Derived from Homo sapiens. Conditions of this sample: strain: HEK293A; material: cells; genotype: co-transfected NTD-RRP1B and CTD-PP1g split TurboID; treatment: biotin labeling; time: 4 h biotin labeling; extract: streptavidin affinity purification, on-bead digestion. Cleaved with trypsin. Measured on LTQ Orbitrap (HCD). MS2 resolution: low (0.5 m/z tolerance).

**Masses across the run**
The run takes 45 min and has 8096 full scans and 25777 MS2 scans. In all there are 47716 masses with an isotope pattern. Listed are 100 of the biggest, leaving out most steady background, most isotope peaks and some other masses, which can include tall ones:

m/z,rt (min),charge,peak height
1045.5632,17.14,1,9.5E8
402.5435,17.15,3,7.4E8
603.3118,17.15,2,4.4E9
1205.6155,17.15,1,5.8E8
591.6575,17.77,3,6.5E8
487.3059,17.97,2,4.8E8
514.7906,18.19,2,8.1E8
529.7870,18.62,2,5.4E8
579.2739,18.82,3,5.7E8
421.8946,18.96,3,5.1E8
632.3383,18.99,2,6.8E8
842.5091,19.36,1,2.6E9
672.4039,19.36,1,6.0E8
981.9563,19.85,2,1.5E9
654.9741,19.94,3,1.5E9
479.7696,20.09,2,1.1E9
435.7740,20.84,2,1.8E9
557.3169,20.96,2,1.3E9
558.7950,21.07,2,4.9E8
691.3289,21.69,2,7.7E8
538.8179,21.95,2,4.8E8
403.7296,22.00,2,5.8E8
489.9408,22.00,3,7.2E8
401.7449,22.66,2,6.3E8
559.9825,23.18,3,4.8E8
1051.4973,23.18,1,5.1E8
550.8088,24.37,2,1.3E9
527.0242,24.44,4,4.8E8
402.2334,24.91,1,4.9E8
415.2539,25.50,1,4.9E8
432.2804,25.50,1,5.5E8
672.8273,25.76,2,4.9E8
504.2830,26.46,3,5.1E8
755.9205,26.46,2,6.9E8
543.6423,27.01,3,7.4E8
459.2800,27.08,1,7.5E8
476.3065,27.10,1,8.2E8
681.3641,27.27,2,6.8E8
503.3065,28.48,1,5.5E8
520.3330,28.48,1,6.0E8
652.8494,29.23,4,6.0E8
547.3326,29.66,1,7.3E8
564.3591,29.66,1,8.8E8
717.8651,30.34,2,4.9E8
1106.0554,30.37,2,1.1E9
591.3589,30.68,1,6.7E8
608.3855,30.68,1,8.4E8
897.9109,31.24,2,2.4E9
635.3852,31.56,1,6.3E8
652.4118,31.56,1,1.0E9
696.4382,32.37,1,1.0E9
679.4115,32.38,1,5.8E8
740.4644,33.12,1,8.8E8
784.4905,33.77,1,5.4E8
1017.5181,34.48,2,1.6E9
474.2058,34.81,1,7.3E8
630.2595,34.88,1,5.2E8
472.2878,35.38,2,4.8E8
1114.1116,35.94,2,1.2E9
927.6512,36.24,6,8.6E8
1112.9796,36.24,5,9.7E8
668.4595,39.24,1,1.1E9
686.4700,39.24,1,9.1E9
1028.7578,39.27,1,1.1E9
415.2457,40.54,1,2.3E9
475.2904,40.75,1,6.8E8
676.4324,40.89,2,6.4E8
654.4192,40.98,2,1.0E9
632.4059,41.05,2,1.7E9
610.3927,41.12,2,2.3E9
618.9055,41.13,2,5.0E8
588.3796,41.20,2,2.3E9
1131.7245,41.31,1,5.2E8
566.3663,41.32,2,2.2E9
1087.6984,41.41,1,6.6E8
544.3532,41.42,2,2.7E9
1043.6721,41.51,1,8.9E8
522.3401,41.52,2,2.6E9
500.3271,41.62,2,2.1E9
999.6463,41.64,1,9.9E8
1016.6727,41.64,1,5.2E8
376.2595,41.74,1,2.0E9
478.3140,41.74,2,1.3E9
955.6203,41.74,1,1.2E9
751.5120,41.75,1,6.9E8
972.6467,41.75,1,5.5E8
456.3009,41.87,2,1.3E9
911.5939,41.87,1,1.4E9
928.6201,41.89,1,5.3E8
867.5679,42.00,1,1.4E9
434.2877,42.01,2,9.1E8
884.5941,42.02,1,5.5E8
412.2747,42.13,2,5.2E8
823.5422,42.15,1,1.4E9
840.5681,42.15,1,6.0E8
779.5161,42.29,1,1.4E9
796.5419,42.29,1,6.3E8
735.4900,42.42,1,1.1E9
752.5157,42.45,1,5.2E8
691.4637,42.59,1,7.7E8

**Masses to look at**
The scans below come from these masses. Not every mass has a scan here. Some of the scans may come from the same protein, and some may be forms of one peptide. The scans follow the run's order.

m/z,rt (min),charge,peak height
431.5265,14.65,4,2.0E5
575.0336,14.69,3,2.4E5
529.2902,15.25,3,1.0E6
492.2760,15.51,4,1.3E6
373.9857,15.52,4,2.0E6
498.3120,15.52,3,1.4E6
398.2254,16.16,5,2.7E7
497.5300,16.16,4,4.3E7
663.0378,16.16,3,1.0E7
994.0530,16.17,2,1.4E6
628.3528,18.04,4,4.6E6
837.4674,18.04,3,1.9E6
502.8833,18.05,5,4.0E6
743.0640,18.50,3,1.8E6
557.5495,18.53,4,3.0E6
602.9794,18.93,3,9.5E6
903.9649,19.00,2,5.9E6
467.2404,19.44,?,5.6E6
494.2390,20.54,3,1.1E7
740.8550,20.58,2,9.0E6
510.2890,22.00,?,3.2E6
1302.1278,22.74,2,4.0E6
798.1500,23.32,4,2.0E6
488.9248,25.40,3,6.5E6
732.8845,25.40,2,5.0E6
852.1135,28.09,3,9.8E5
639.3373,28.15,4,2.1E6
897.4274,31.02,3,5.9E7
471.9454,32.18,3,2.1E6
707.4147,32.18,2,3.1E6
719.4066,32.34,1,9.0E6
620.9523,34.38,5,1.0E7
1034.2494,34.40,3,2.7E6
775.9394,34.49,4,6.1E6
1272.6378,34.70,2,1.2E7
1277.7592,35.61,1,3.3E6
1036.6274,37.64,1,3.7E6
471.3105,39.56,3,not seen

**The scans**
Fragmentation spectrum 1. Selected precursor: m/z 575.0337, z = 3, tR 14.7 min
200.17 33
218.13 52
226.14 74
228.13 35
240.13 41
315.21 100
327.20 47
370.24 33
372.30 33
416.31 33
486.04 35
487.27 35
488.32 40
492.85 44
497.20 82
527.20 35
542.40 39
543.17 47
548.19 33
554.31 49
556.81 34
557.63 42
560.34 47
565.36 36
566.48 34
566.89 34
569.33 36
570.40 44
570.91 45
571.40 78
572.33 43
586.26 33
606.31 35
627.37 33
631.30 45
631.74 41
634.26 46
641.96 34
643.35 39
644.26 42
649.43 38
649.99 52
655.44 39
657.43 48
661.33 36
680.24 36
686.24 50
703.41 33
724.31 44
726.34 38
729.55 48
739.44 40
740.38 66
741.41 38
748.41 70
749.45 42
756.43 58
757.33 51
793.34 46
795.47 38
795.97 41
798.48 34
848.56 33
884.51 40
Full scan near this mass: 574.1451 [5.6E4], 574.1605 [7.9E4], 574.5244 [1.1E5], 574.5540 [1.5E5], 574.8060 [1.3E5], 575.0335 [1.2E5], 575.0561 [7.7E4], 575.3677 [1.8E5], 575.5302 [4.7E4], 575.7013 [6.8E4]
Peaks accounted for:
y2 +AK	218.13
y3 +P	315.21
y4 +T	416.31
y5 +A	487.27
y6 +V	586.26
y7 +A	657.43
y8 +V	756.43
y9 +K	884.51
y11^2 +TK	557.63
y13^2 +SP	649.43
y15^2 +VV	748.41
y16^2 +V	798.48
b2 +KV	228.13
b3 +V	327.20
a2 or y2-H2O	200.17
Call: KVVVSPTKKVAVATPAK, 99%
Protein: Nucleolin (NCL, P19338)

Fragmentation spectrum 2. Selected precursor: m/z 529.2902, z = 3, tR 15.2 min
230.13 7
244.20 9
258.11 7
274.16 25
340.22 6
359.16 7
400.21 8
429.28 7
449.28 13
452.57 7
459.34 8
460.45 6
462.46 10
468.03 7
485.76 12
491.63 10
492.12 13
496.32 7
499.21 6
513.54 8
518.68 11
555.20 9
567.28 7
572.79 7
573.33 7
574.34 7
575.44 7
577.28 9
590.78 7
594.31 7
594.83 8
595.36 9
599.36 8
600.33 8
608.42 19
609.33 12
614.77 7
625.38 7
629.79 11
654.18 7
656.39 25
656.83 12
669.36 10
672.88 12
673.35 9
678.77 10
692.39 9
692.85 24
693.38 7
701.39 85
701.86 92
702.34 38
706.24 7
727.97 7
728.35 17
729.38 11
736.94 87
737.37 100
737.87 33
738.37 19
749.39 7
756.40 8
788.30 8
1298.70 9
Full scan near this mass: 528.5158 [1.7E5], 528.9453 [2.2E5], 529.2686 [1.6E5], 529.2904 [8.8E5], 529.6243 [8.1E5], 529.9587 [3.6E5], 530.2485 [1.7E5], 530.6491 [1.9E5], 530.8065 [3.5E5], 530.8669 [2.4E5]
Peaks accounted for:
y3 +PQR	400.21
y4^2 +S	244.20
y7 +AVA	728.35
y13^2	672.88
y14^2 +Q	737.37
b5	555.20
b6 +T	656.39
y14-H2O^2	727.97
Call: IQIISTDSAVASPQR, 90%
Protein: Nuclear receptor subfamily 2 group C member 2 (NR2C2, P49116)

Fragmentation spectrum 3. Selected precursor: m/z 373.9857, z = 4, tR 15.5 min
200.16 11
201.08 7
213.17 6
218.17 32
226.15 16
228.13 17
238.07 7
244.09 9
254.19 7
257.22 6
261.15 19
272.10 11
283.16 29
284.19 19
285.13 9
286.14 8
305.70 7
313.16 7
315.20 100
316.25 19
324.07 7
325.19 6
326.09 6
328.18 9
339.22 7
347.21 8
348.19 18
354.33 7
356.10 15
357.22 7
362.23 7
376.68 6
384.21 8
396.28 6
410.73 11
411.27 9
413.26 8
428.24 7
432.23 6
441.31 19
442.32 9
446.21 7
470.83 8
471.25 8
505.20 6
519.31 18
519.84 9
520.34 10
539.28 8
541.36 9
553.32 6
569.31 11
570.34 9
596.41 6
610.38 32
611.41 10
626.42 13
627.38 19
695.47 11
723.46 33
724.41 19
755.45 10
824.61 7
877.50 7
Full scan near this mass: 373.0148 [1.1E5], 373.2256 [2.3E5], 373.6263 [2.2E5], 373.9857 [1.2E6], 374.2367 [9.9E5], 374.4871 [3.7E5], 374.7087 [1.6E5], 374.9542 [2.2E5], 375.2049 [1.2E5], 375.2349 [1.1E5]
Peaks accounted for:
y2 +AK	218.17
y3 +P	315.20
y4 +I	428.24
y7 +GAA	627.38
y8 +K	755.45
y10^2 +GK	470.83
y11^2 +P	519.31
b7	610.38
y2-H2O	200.16
y4-NH3	411.27
b7+i	611.41
Call: ALVATPGKKGAAIPAK, 99%
Protein: Nucleolin (NCL, P19338)

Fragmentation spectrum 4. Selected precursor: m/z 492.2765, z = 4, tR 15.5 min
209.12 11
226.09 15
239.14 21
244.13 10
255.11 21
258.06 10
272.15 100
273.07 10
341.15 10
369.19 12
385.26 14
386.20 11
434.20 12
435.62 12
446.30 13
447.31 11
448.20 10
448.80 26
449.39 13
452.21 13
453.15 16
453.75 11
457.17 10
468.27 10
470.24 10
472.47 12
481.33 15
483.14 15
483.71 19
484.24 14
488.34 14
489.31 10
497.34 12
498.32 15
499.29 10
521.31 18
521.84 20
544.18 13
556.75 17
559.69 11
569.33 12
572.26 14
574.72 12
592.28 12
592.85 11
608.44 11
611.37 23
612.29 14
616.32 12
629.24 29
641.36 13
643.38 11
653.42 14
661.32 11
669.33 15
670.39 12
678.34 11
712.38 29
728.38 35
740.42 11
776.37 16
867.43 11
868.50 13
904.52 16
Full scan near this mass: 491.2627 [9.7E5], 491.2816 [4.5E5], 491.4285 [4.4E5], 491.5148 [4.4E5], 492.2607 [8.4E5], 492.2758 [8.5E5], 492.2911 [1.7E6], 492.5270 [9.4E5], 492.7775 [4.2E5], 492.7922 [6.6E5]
Peaks accounted for:
y4	446.30
y6 +SQ	661.32
y7 +D	776.37
y8 +K	904.52
y9^2 +H	521.31
y10^2 +A	556.75
y11^2 +A	592.28
y13^2 +AT	678.34
b3 +KQQ	385.26
b4 +L	498.32
b5 +L	611.37
b12^2	653.42
b2-H2O	239.14
b4-NH3	481.33
Call: KQQLLATAAHKDSQSIAR, 99%
Protein: ATP-dependent DNA helicase Q5 (RECQL5, O94762)

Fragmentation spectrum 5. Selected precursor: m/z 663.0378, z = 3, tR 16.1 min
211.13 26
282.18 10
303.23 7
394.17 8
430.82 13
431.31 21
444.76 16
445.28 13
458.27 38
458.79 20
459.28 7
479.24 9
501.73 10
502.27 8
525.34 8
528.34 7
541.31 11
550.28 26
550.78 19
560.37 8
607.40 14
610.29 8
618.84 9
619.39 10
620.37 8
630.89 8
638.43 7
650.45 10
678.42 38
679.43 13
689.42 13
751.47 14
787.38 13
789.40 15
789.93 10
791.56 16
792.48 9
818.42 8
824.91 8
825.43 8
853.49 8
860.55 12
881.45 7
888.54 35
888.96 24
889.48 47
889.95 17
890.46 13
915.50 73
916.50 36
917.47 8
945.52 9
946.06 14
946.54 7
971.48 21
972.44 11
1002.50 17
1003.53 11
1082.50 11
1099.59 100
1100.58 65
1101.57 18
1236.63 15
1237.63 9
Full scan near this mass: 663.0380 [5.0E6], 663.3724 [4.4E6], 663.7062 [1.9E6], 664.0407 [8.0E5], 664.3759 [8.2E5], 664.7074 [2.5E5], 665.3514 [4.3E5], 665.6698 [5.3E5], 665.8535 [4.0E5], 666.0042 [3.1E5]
Peaks accounted for:
y2 +RK	303.23
y3 +K	431.31
y4 +E	560.37
y5 +E	689.42
y6 +E	818.42
y7 +P	915.50
y7^2	458.27
y8 +S	1002.50
y8^2	501.73
y9 +P	1099.59
y9^2	550.28
y10 +H	1236.63
y10^2	618.84
y13^2 +DLL	789.40
y14^2 +K	853.49
y15^2 +A	889.48
y16^2 +L	945.52
y16^3	630.89
b2 +PL	211.13
b3 +A	282.18
b5 +KD	525.34
b6 +L	638.43
b7 +L	751.47
b8 +H	888.54
b8^2	444.76
y9-NH3	1082.50
y9-H2O^2	541.31
y7+i	916.50
y8+i	1003.53
y9+i	1100.58
y10+i	1237.63
Call: PLAKDLLHPSPEEEKRK, 99%
Protein: Small ribosomal subunit protein eS27 (RPS27, P42677)

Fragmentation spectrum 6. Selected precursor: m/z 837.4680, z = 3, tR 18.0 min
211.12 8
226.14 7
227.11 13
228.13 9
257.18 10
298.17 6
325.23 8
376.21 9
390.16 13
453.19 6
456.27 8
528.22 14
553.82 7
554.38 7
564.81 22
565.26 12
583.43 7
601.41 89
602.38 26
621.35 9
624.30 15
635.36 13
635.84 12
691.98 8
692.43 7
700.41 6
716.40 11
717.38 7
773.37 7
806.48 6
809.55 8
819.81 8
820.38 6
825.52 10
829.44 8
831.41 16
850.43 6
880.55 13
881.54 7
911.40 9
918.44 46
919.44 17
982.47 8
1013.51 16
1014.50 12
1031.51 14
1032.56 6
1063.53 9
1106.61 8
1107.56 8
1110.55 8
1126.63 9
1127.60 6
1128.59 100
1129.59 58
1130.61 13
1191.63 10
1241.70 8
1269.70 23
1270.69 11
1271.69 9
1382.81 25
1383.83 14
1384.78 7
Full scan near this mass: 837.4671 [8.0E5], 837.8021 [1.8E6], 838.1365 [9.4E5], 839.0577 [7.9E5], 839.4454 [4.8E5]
Peaks accounted for:
y4	376.21
y6 +PK	601.41
y7 +D	716.40
y8 +D	831.41
y9 +S	918.44
y10 +I	1031.51
y11 +P	1128.59
y11^2	564.81
y12 +I	1241.70
y12^2	621.35
y22^2	1191.63
b2 +KK	257.18
b4 +PV	453.19
b4^2	227.11
b7 +KVE	809.55
b8 +A	880.55
b10 +PE	1106.61
b10^2	553.82
b11 +Y	1269.70
b11^2	635.36
b12 +I	1382.81
b12^2	691.98
y6-H2O	583.43
y10-H2O	1013.51
y11-H2O	1110.55
y6+i	602.38
b8+i	881.54
y9+i	919.44
y10+i	1032.56
y11+i	1129.59
b11+i	1270.69
b12+i	1383.83
Call: KKPVKVEAPEYIPISDDPKASAK, 99%
Protein: Lysine-rich nucleolar protein 1 (KNOP1, Q1ED39)

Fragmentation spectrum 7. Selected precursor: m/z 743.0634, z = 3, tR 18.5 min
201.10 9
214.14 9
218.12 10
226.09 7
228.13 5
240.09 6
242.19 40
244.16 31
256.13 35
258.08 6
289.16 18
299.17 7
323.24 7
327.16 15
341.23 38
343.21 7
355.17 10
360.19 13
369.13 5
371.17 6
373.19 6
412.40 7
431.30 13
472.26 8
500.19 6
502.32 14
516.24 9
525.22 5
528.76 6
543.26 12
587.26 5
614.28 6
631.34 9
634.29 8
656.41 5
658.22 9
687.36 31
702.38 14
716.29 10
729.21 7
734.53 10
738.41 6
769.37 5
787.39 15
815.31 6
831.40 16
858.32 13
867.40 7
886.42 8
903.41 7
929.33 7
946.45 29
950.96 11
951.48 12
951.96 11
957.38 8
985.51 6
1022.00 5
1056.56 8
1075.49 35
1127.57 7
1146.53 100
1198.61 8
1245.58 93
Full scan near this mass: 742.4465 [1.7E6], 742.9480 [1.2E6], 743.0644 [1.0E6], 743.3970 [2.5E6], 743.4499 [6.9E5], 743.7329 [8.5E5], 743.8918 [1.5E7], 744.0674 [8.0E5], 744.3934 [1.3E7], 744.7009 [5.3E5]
Peaks accounted for:
y2 +AK	218.12
y3 +A	289.16
y8	946.45
y10 +EA	1146.53
y12^2 +KE	702.38
y14^2 +EE	831.40
y15^2 +A	867.40
y17^2 +PA	951.48
y17^3	634.29
y18^3 +A	658.22
y19^2 +A	1022.00
b3 +ALA	256.13
b4 +A	327.16
y2-NH3	201.10
y5-NH3	516.24
a3	228.13
a4	299.17
Call: ALAAPAAEEKEEAREKMLAAK, 99%
Protein: Large neutral amino acids transporter small subunit 1 (SLC7A5, Q01650)

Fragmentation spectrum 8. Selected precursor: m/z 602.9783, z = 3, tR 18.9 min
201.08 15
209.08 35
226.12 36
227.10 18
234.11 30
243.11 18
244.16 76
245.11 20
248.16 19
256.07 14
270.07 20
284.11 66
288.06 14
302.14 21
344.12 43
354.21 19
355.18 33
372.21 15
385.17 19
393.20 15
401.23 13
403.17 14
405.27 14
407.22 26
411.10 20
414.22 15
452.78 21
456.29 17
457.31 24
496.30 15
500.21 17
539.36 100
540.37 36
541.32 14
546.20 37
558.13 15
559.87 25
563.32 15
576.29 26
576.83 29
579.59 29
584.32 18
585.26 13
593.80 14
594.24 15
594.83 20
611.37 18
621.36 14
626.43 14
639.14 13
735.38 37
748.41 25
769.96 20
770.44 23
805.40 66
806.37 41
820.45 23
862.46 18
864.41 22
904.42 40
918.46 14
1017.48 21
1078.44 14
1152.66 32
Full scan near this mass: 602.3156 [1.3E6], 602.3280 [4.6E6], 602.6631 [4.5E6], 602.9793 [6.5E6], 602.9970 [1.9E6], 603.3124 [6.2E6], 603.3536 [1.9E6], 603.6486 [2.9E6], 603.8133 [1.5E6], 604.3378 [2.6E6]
Peaks accounted for:
y2 +PK	244.16
y6	735.38
y7 +E	864.41
y9 +DV	1078.44
y10^3 +K	403.17
b2 +NK	243.11
b6-NH3	584.32
a3	344.12
y2-H2O or b2-NH3	226.12
b3-H2O or y3-H2O	354.21
b3-NH3 or y3-NH3	355.18
y3 or b3	372.21
Call: NKEATGKDVESYLQPK, 90%
Protein: PIN2/TERF1-interacting telomerase inhibitor 1 (PINX1, Q96BK5)

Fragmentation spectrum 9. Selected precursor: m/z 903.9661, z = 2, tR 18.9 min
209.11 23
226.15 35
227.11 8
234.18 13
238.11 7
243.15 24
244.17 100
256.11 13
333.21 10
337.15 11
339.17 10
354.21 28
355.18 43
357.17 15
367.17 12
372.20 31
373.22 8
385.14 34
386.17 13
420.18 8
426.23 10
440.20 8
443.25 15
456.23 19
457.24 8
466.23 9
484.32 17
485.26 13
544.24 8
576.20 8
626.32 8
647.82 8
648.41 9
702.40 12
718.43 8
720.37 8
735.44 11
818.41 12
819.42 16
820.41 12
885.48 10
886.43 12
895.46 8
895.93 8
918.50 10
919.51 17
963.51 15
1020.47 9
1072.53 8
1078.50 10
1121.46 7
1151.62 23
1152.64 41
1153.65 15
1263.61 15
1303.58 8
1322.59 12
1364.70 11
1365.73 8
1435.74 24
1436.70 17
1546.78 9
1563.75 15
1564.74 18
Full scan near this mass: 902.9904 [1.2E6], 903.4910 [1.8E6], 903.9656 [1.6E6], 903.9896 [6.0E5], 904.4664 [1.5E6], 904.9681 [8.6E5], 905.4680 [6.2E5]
Same neutral mass as scan 8, at another charge and at about the same time. Shared peaks include that scan's b2, y2, y6 and y9.
Peaks accounted for:
y2 +PK	244.17
y4 +LQ	485.26
y5 +Y	648.41
y6 +S	735.44
y8 +VE	963.51
y9 +D	1078.50
y11 +GK	1263.61
y12 +T	1364.70
y14 +EA	1564.74
b2 +NK	243.15
b4 +EA	443.25
b5 +T	544.24
b10	1072.53
b12 +SY	1322.59
b14 +LQ	1563.75
b3-NH3	355.18
b4-NH3	426.23
y2-H2O or b2-NH3	226.15
b3-H2O or y3-H2O	354.21
y3 or b3	372.20
y13 or b13	1435.74
b14-NH3 or y14-H2O	1546.78
y12+i	1365.73
Call: NKEATGKDVESYLQPK, 99%
Protein: PIN2/TERF1-interacting telomerase inhibitor 1 (PINX1, Q96BK5)

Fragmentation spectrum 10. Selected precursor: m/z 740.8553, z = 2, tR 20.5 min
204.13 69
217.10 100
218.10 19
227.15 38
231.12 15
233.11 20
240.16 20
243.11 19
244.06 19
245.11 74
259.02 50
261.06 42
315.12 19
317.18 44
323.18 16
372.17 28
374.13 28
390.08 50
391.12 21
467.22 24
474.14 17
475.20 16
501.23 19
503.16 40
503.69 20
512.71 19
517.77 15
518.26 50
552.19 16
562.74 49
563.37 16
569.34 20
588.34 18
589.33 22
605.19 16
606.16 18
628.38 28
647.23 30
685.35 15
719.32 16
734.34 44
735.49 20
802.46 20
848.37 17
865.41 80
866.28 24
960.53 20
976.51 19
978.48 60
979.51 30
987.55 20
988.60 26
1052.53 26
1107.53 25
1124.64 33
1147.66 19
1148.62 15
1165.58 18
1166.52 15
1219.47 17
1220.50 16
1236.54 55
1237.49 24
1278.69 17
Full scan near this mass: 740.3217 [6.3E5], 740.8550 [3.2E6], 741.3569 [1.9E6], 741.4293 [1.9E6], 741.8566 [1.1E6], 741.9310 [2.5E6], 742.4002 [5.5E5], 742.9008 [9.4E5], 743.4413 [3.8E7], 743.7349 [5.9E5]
Peaks accounted for:
y2 +NK	261.06
y3 +E	390.08
y4 +K	518.26
y5 +E	647.23
y6 +S	734.34
y7 +M	865.41
y8 +I	978.48
y9 +E	1107.53
y10 +E	1236.54
b2 +LM	245.11
b3 +E	374.13
b4 +E	503.16
y2-H2O	243.11
y3-H2O	372.17
y4-NH3	501.23
y7-NH3	848.37
y10-NH3	1219.47
b2-H2O	227.15
a2	217.10
a5	588.34
a6	719.32
y6+i	735.49
y7+i	866.28
y8+i	979.51
y10+i	1237.49
Call: LMEEIMSEKENK, 99%
Protein: Probable ATP-dependent RNA helicase DDX5 (DDX5, P17844)

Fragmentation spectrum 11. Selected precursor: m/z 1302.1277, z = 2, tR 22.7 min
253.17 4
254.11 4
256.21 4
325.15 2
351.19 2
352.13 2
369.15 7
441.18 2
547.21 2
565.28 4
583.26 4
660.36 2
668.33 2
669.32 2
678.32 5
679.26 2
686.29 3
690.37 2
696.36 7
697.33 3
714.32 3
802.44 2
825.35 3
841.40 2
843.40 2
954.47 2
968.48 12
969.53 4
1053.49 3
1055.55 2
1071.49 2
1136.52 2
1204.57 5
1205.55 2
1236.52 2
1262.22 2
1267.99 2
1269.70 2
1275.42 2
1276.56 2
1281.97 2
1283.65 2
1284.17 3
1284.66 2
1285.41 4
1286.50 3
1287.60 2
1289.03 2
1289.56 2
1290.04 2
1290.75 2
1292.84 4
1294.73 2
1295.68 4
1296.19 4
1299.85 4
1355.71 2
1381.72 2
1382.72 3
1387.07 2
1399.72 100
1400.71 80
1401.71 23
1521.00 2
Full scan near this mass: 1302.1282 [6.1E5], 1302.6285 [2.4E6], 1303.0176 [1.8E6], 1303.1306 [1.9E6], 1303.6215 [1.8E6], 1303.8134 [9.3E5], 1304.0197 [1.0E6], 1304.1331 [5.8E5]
Peaks accounted for: no assignments
Call: unidentified

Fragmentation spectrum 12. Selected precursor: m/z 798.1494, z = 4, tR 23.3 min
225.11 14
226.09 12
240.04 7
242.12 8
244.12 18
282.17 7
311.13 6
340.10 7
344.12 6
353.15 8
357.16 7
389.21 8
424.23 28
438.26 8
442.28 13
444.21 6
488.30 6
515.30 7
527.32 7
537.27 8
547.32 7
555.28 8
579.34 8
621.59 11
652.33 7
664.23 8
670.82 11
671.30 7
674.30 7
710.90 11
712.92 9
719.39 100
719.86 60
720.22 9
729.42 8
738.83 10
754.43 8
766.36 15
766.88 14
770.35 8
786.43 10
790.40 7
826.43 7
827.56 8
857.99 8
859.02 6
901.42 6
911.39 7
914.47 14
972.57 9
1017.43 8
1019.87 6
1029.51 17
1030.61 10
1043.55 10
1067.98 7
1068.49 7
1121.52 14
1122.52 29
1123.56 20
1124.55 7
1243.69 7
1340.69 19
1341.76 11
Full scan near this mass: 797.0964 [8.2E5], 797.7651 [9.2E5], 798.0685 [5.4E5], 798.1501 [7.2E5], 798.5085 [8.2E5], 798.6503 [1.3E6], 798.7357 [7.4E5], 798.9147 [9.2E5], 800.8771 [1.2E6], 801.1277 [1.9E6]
Peaks accounted for:
y8^2	438.26
y9 +P	972.57
y10 +G	1029.51
y10^2	515.30
y11^2 +K	579.34
y16^2	857.99
b2 +HS	225.11
b5 +YFE	664.23
b8 +KPK	1017.43
b12^2	738.83
y2-H2O	242.12
y20-H2O^3 or y20-NH3^3	719.39
y10+i	1030.61
Call: HSYFEKPKVDDEPMDVDKGPGSTKELIK, 90%
Protein: Protein Red (IK, Q13123)

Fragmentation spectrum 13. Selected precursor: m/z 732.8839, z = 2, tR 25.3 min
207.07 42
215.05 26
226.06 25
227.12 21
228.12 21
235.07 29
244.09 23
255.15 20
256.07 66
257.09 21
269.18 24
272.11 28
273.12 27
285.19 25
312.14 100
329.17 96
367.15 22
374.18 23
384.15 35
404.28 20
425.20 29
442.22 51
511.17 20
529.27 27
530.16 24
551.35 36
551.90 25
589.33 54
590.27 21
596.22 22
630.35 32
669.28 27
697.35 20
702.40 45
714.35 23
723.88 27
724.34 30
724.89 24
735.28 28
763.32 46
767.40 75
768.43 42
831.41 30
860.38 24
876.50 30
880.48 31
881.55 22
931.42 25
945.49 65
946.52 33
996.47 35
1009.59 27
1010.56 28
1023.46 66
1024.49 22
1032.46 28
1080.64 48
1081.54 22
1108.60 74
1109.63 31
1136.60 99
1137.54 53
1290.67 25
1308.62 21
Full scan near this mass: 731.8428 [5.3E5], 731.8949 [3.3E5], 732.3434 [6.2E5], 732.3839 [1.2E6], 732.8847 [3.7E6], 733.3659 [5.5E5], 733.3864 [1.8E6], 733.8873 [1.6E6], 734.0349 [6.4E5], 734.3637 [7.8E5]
Peaks accounted for:
y3 +PGR	329.17
y4 +L	442.22
y5 +F	589.33
y6 +L	702.40
y7 +E	831.41
y8 +N	945.49
y9^2 +R	551.35
y11^2 +YE	697.35
b2 +AY	235.07
b6	763.32
b7 +L	876.50
b8 +F	1023.46
b9 +L	1136.60
b11 +PG	1290.67
y2-NH3	215.05
y4-NH3	425.20
a2	207.07
a6	735.28
precursor-H2O^2	724.34
y5+i	590.27
y8+i	946.52
b8+i	1024.49
b9+i	1137.54
Call: AYERNELFLPGR, 99%
Protein: Protein Red (IK, Q13123)

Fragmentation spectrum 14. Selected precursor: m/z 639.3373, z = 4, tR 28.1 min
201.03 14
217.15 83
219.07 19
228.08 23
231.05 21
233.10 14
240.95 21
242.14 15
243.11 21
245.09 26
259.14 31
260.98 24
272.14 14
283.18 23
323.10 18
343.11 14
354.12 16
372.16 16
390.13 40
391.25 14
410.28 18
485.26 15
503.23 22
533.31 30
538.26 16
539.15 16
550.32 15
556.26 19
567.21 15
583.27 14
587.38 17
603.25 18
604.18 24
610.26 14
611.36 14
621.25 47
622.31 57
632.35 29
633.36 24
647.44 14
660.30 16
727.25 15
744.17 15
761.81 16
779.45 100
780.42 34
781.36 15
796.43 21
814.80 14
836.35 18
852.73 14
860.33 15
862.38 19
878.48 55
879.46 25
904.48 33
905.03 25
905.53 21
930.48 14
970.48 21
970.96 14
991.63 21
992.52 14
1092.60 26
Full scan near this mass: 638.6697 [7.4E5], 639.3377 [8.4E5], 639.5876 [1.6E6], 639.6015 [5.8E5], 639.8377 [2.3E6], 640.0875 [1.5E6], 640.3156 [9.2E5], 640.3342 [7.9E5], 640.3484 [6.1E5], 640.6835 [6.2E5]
Peaks accounted for:
y4	533.31
y5 +V	632.35
y6 +F	779.45
y6^2	390.13
y7 +V	878.48
y8 +I	991.63
y9 +T	1092.60
y13^2	796.43
y15^2 +SE	904.48
y16^2 +M	970.48
b2 +LM	245.09
b4 +EE	503.23
a2	217.15
y6+i	780.42
y7+i	879.46
y8+i	992.52
Call: LMEEIMSEKENKTIVFVETKR, 99%
Protein: Probable ATP-dependent RNA helicase DDX5 (DDX5, P17844)

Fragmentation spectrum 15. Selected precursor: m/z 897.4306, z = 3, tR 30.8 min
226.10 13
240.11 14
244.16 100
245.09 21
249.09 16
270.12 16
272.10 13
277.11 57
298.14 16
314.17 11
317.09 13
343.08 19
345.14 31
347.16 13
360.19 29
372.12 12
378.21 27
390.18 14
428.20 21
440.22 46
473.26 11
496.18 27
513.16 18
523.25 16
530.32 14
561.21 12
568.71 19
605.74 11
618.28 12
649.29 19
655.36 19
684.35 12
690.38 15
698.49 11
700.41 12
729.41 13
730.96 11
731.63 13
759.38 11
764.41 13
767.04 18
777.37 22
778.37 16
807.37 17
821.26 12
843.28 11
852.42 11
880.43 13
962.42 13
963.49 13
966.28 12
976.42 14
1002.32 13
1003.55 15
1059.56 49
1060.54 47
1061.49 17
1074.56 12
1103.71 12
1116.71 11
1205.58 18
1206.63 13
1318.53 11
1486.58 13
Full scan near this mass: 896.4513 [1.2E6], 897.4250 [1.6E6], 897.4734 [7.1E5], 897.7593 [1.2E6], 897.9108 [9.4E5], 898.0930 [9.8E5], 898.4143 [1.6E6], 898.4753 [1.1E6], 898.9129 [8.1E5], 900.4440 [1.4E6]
Peaks accounted for: no assignments
Call: unidentified

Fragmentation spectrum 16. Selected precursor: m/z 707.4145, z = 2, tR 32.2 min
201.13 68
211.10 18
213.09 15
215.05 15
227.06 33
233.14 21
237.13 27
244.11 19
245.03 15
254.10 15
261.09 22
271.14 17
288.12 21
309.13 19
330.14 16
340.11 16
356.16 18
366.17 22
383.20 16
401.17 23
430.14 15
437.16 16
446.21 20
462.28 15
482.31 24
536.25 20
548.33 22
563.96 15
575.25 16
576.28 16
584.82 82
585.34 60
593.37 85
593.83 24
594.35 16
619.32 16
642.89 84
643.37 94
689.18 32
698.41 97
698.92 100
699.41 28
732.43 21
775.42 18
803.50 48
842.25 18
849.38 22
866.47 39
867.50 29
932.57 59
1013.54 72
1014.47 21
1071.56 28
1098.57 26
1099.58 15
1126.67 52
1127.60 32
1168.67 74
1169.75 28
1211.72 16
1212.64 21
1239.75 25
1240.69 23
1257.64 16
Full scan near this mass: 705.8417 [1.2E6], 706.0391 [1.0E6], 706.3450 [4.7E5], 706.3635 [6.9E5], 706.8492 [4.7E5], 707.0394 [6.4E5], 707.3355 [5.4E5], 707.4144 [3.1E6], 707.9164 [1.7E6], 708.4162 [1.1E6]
Peaks accounted for:
y2 +IR	288.12
y3 +I	401.17
y4 +F	548.33
y5 +A	619.32
y6 +L	732.43
y7 +A	803.50
y8 +E	932.57
y11^2 +VPR	643.37
b4	482.31
b8	866.47
b9 +F	1013.54
b10 +I	1126.67
b10^2	563.96
b11 +I	1239.75
y2-NH3	271.14
y3-H2O	383.20
y10-NH3	1168.67
b2-H2O	211.10
b8-NH3	849.38
a2	201.13
a11	1211.72
y10^2 or b5-H2O	593.37
precursor-H2O^2	698.41
b9+i	1014.47
b10+i	1127.60
y10-NH3+i	1169.75
b11+i	1240.69
Call: EVPREALAFIIR, 99%
Protein: Pescadillo homolog (PES1, O00541)

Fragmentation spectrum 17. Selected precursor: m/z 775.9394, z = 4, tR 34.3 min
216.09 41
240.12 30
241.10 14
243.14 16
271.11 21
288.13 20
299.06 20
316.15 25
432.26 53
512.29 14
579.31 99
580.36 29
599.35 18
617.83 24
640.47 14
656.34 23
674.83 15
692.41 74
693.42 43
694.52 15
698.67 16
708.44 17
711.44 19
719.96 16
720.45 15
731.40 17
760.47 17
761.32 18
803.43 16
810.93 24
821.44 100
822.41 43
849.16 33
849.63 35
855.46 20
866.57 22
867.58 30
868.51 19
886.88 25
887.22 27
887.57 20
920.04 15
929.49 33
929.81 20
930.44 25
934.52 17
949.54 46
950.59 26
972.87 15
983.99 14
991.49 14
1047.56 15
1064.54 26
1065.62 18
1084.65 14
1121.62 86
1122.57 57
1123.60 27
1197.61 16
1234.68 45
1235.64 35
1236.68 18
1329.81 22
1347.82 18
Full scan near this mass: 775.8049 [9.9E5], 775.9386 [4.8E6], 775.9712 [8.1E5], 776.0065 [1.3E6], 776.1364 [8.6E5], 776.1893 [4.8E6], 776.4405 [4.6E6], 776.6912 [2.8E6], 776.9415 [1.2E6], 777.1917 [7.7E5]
Peaks accounted for:
y4	432.26
y5 +F	579.31
y6 +I	692.41
y7 +E	821.44
y8 +K	949.54
y9 +D	1064.54
y10 +G	1121.62
y11 +I	1234.68
y11^2	617.83
y12 +I	1347.82
y13^2 +L	731.40
y19^2	1084.65
y22^3 +DNF	849.16
y24^3 +KL	929.49
b2 +WE	316.15
b15^2	934.52
y7-H2O	803.43
y9-NH3	1047.56
a2	288.13
y5+i	580.36
y6+i	693.42
y7+i	822.41
y8+i	950.59
y9+i	1065.62
y10+i	1122.57
y11+i	1235.64
Call: WEKLDNFINRPVKLIIGDKEIFGISR, 99%
Protein: Bifunctional ligase/repressor BirA (birA, P06709, Escherichia coli), a common contaminant

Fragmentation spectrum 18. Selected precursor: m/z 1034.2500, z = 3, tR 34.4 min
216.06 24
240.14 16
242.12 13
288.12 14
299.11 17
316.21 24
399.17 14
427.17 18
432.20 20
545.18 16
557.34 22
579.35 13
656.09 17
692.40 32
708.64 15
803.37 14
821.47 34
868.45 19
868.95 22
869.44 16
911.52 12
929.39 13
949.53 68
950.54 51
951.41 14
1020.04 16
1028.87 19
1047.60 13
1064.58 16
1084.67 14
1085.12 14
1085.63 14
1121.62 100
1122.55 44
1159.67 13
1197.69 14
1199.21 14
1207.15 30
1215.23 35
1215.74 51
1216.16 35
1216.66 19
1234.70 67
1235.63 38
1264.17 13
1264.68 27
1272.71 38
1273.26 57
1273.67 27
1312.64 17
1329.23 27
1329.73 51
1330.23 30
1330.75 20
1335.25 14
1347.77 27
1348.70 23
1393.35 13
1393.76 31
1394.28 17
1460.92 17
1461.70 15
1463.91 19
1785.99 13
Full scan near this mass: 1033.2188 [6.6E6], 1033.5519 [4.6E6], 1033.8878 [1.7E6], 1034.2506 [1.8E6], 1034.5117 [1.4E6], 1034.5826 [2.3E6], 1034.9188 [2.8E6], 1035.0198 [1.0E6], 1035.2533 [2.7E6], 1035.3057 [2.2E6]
Same neutral mass as scan 17, in a different charge state and at about the same time. The peaks in common include that scan's y7, y8, y9, y10, y11, y12, y19^2 and y24^3.
Peaks accounted for:
y4	432.20
y5 +F	579.35
y6 +I	692.40
y7 +E	821.47
y8 +K	949.53
y9 +D	1064.58
y10 +G	1121.62
y11 +I	1234.70
y12 +I	1347.77
y13 +L	1460.92
y19^2	1084.67
y21^2 +NF	1215.23
y22^2 +D	1272.71
y23^2 +L	1329.23
y24^2 +K	1393.76
y24^3	929.39
b2 +WE	316.21
b4 +KL	557.34
b22^2	1335.25
b25^2 +GIS	1463.91
y7-H2O	803.37
y9-NH3	1047.60
b3-NH3	427.17
a2	288.12
b14-NH3^2 or b14-H2O^2	868.95
y8+i	950.54
y10+i	1122.55
y11+i	1235.63
y12+i	1348.70
Call: WEKLDNFINRPVKLIIGDKEIFGISR, 99%
Protein: Bifunctional ligase/repressor BirA (birA, P06709, Escherichia coli), a common contaminant

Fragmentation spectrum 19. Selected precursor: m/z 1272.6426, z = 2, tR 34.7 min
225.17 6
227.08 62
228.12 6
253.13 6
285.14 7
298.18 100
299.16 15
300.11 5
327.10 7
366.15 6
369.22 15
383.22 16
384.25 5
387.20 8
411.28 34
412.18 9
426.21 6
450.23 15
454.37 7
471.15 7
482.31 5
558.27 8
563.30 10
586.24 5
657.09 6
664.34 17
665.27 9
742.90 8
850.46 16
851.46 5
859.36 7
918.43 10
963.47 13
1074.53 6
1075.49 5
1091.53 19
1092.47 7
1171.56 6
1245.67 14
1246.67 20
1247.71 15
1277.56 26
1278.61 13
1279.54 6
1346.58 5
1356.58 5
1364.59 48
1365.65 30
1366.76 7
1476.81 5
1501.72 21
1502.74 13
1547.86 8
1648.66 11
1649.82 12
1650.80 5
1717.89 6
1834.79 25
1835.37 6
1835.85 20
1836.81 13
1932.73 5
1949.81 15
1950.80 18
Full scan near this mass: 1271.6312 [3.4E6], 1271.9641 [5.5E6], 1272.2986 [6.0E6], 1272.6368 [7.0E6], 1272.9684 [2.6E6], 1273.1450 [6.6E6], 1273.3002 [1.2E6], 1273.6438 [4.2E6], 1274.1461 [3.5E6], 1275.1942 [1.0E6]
Peaks accounted for:
y4	450.23
y5 +L	563.30
y6 +T	664.34
y8 +GE	850.46
y9 +L	963.47
y10 +Q	1091.53
y12 +GE	1277.56
y13 +S	1364.59
y14 +H	1501.72
y15 +F	1648.66
y17 +GE	1834.79
y18 +N(+0.98)	1949.81
b2 +LI	227.08
b3 +A	298.18
b4 +L	411.28
y10-NH3	1074.53
y13-H2O	1346.58
y18-NH3	1932.73
a4	383.22
b4+i	412.18
y6+i	665.27
y8+i	851.46
y10+i	1092.47
y12+i	1278.61
y13+i	1365.65
y14+i	1502.74
y15+i	1649.82
y18+i	1950.80
Call: LIALLAN(+0.98)GEFHSGEQLGETLGMSR, 80% or LIALLANGEFHSGEQ(+0.98)LGETLGMSR, 10%
Protein: Bifunctional ligase/repressor BirA (birA, P06709, Escherichia coli), a common contaminant

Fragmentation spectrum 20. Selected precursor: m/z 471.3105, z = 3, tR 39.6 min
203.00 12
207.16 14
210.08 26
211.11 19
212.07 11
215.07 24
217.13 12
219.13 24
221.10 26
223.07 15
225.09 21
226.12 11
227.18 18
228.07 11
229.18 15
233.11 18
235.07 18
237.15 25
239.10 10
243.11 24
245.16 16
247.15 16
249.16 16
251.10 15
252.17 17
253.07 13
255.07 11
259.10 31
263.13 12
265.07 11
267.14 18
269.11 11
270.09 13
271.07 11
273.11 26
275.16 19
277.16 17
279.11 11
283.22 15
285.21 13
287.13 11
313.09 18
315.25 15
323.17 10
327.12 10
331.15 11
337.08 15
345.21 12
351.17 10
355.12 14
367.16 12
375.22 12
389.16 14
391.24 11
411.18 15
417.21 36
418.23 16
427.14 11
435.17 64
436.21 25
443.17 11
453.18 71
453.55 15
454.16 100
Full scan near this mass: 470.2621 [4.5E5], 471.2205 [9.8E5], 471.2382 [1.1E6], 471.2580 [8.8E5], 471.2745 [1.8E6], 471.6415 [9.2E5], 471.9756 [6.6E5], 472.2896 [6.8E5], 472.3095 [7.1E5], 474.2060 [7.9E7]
Peaks accounted for: no assignments
Call: unassigned

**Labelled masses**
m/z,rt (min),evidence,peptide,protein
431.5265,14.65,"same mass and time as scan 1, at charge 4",KVVVSPTKKVAVATPAK,NCL
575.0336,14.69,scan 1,KVVVSPTKKVAVATPAK,NCL
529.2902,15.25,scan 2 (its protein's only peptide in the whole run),IQIISTDSAVASPQR,NR2C2 (rests on one peptide)
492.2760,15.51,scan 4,KQQLLATAAHKDSQSIAR,RECQL5
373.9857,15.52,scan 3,ALVATPGKKGAAIPAK,NCL
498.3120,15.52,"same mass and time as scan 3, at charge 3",ALVATPGKKGAAIPAK,NCL
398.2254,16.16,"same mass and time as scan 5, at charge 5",PLAKDLLHPSPEEEKRK,RPS27
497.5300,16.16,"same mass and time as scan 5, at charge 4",PLAKDLLHPSPEEEKRK,RPS27
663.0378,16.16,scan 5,PLAKDLLHPSPEEEKRK,RPS27
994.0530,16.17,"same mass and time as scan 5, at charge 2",PLAKDLLHPSPEEEKRK,RPS27
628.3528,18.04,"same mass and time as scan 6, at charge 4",KKPVKVEAPEYIPISDDPKASAK,KNOP1
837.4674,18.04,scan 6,KKPVKVEAPEYIPISDDPKASAK,KNOP1
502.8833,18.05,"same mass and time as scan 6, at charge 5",KKPVKVEAPEYIPISDDPKASAK,KNOP1
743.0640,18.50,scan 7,ALAAPAAEEKEEAREKMLAAK,SLC7A5
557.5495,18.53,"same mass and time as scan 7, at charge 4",ALAAPAAEEKEEAREKMLAAK,SLC7A5
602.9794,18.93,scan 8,NKEATGKDVESYLQPK,PINX1
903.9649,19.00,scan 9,NKEATGKDVESYLQPK,PINX1
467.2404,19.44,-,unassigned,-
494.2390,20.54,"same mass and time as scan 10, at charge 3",LMEEIMSEKENK,DDX5
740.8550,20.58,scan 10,LMEEIMSEKENK,DDX5
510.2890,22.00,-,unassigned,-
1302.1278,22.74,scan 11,unassigned,-
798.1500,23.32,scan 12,HSYFEKPKVDDEPMDVDKGPGSTKELIK,IK
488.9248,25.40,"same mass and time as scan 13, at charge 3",AYERNELFLPGR,IK
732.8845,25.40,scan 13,AYERNELFLPGR,IK
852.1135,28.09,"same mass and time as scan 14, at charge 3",LMEEIMSEKENKTIVFVETKR,DDX5
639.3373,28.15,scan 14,LMEEIMSEKENKTIVFVETKR,DDX5
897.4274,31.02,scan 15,unassigned,-
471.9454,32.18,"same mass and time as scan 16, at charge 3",EVPREALAFIIR,PES1
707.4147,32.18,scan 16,EVPREALAFIIR,PES1
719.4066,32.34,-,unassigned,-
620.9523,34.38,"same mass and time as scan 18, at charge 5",WEKLDNFINRPVKLIIGDKEIFGISR,"birA of Escherichia coli, a contaminant"
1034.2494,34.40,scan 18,WEKLDNFINRPVKLIIGDKEIFGISR,"birA of Escherichia coli, a contaminant"
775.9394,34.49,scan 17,WEKLDNFINRPVKLIIGDKEIFGISR,"birA of Escherichia coli, a contaminant"
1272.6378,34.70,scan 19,LIALLAN(+0.98)GEFHSGEQLGETLGMSR (site uncertain),"birA of Escherichia coli, a contaminant"
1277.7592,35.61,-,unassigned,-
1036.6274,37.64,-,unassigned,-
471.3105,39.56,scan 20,unassigned,-

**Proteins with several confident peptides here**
- Scans 1 and 3: 2 peptides of Nucleolin (NCL, P19338). These scans cover residues 63-79 and 117-132 of its 710 residues.
- Scans 10 and 14: 2 peptides of Probable ATP-dependent RNA helicase DDX5 (DDX5, P17844). These scans cover residues 332-352 of its 614 residues.
- Scans 12 and 13: 2 peptides of Protein Red (IK, Q13123). These scans cover residues 225-236 and 381-408 of its 557 residues.
- Scans 17, 18 and 19: 2 peptides of Bifunctional ligase/repressor BirA (birA, P06709, Escherichia coli), a common contaminant. These scans cover residues 10-33 and 265-290 of its 321 residues.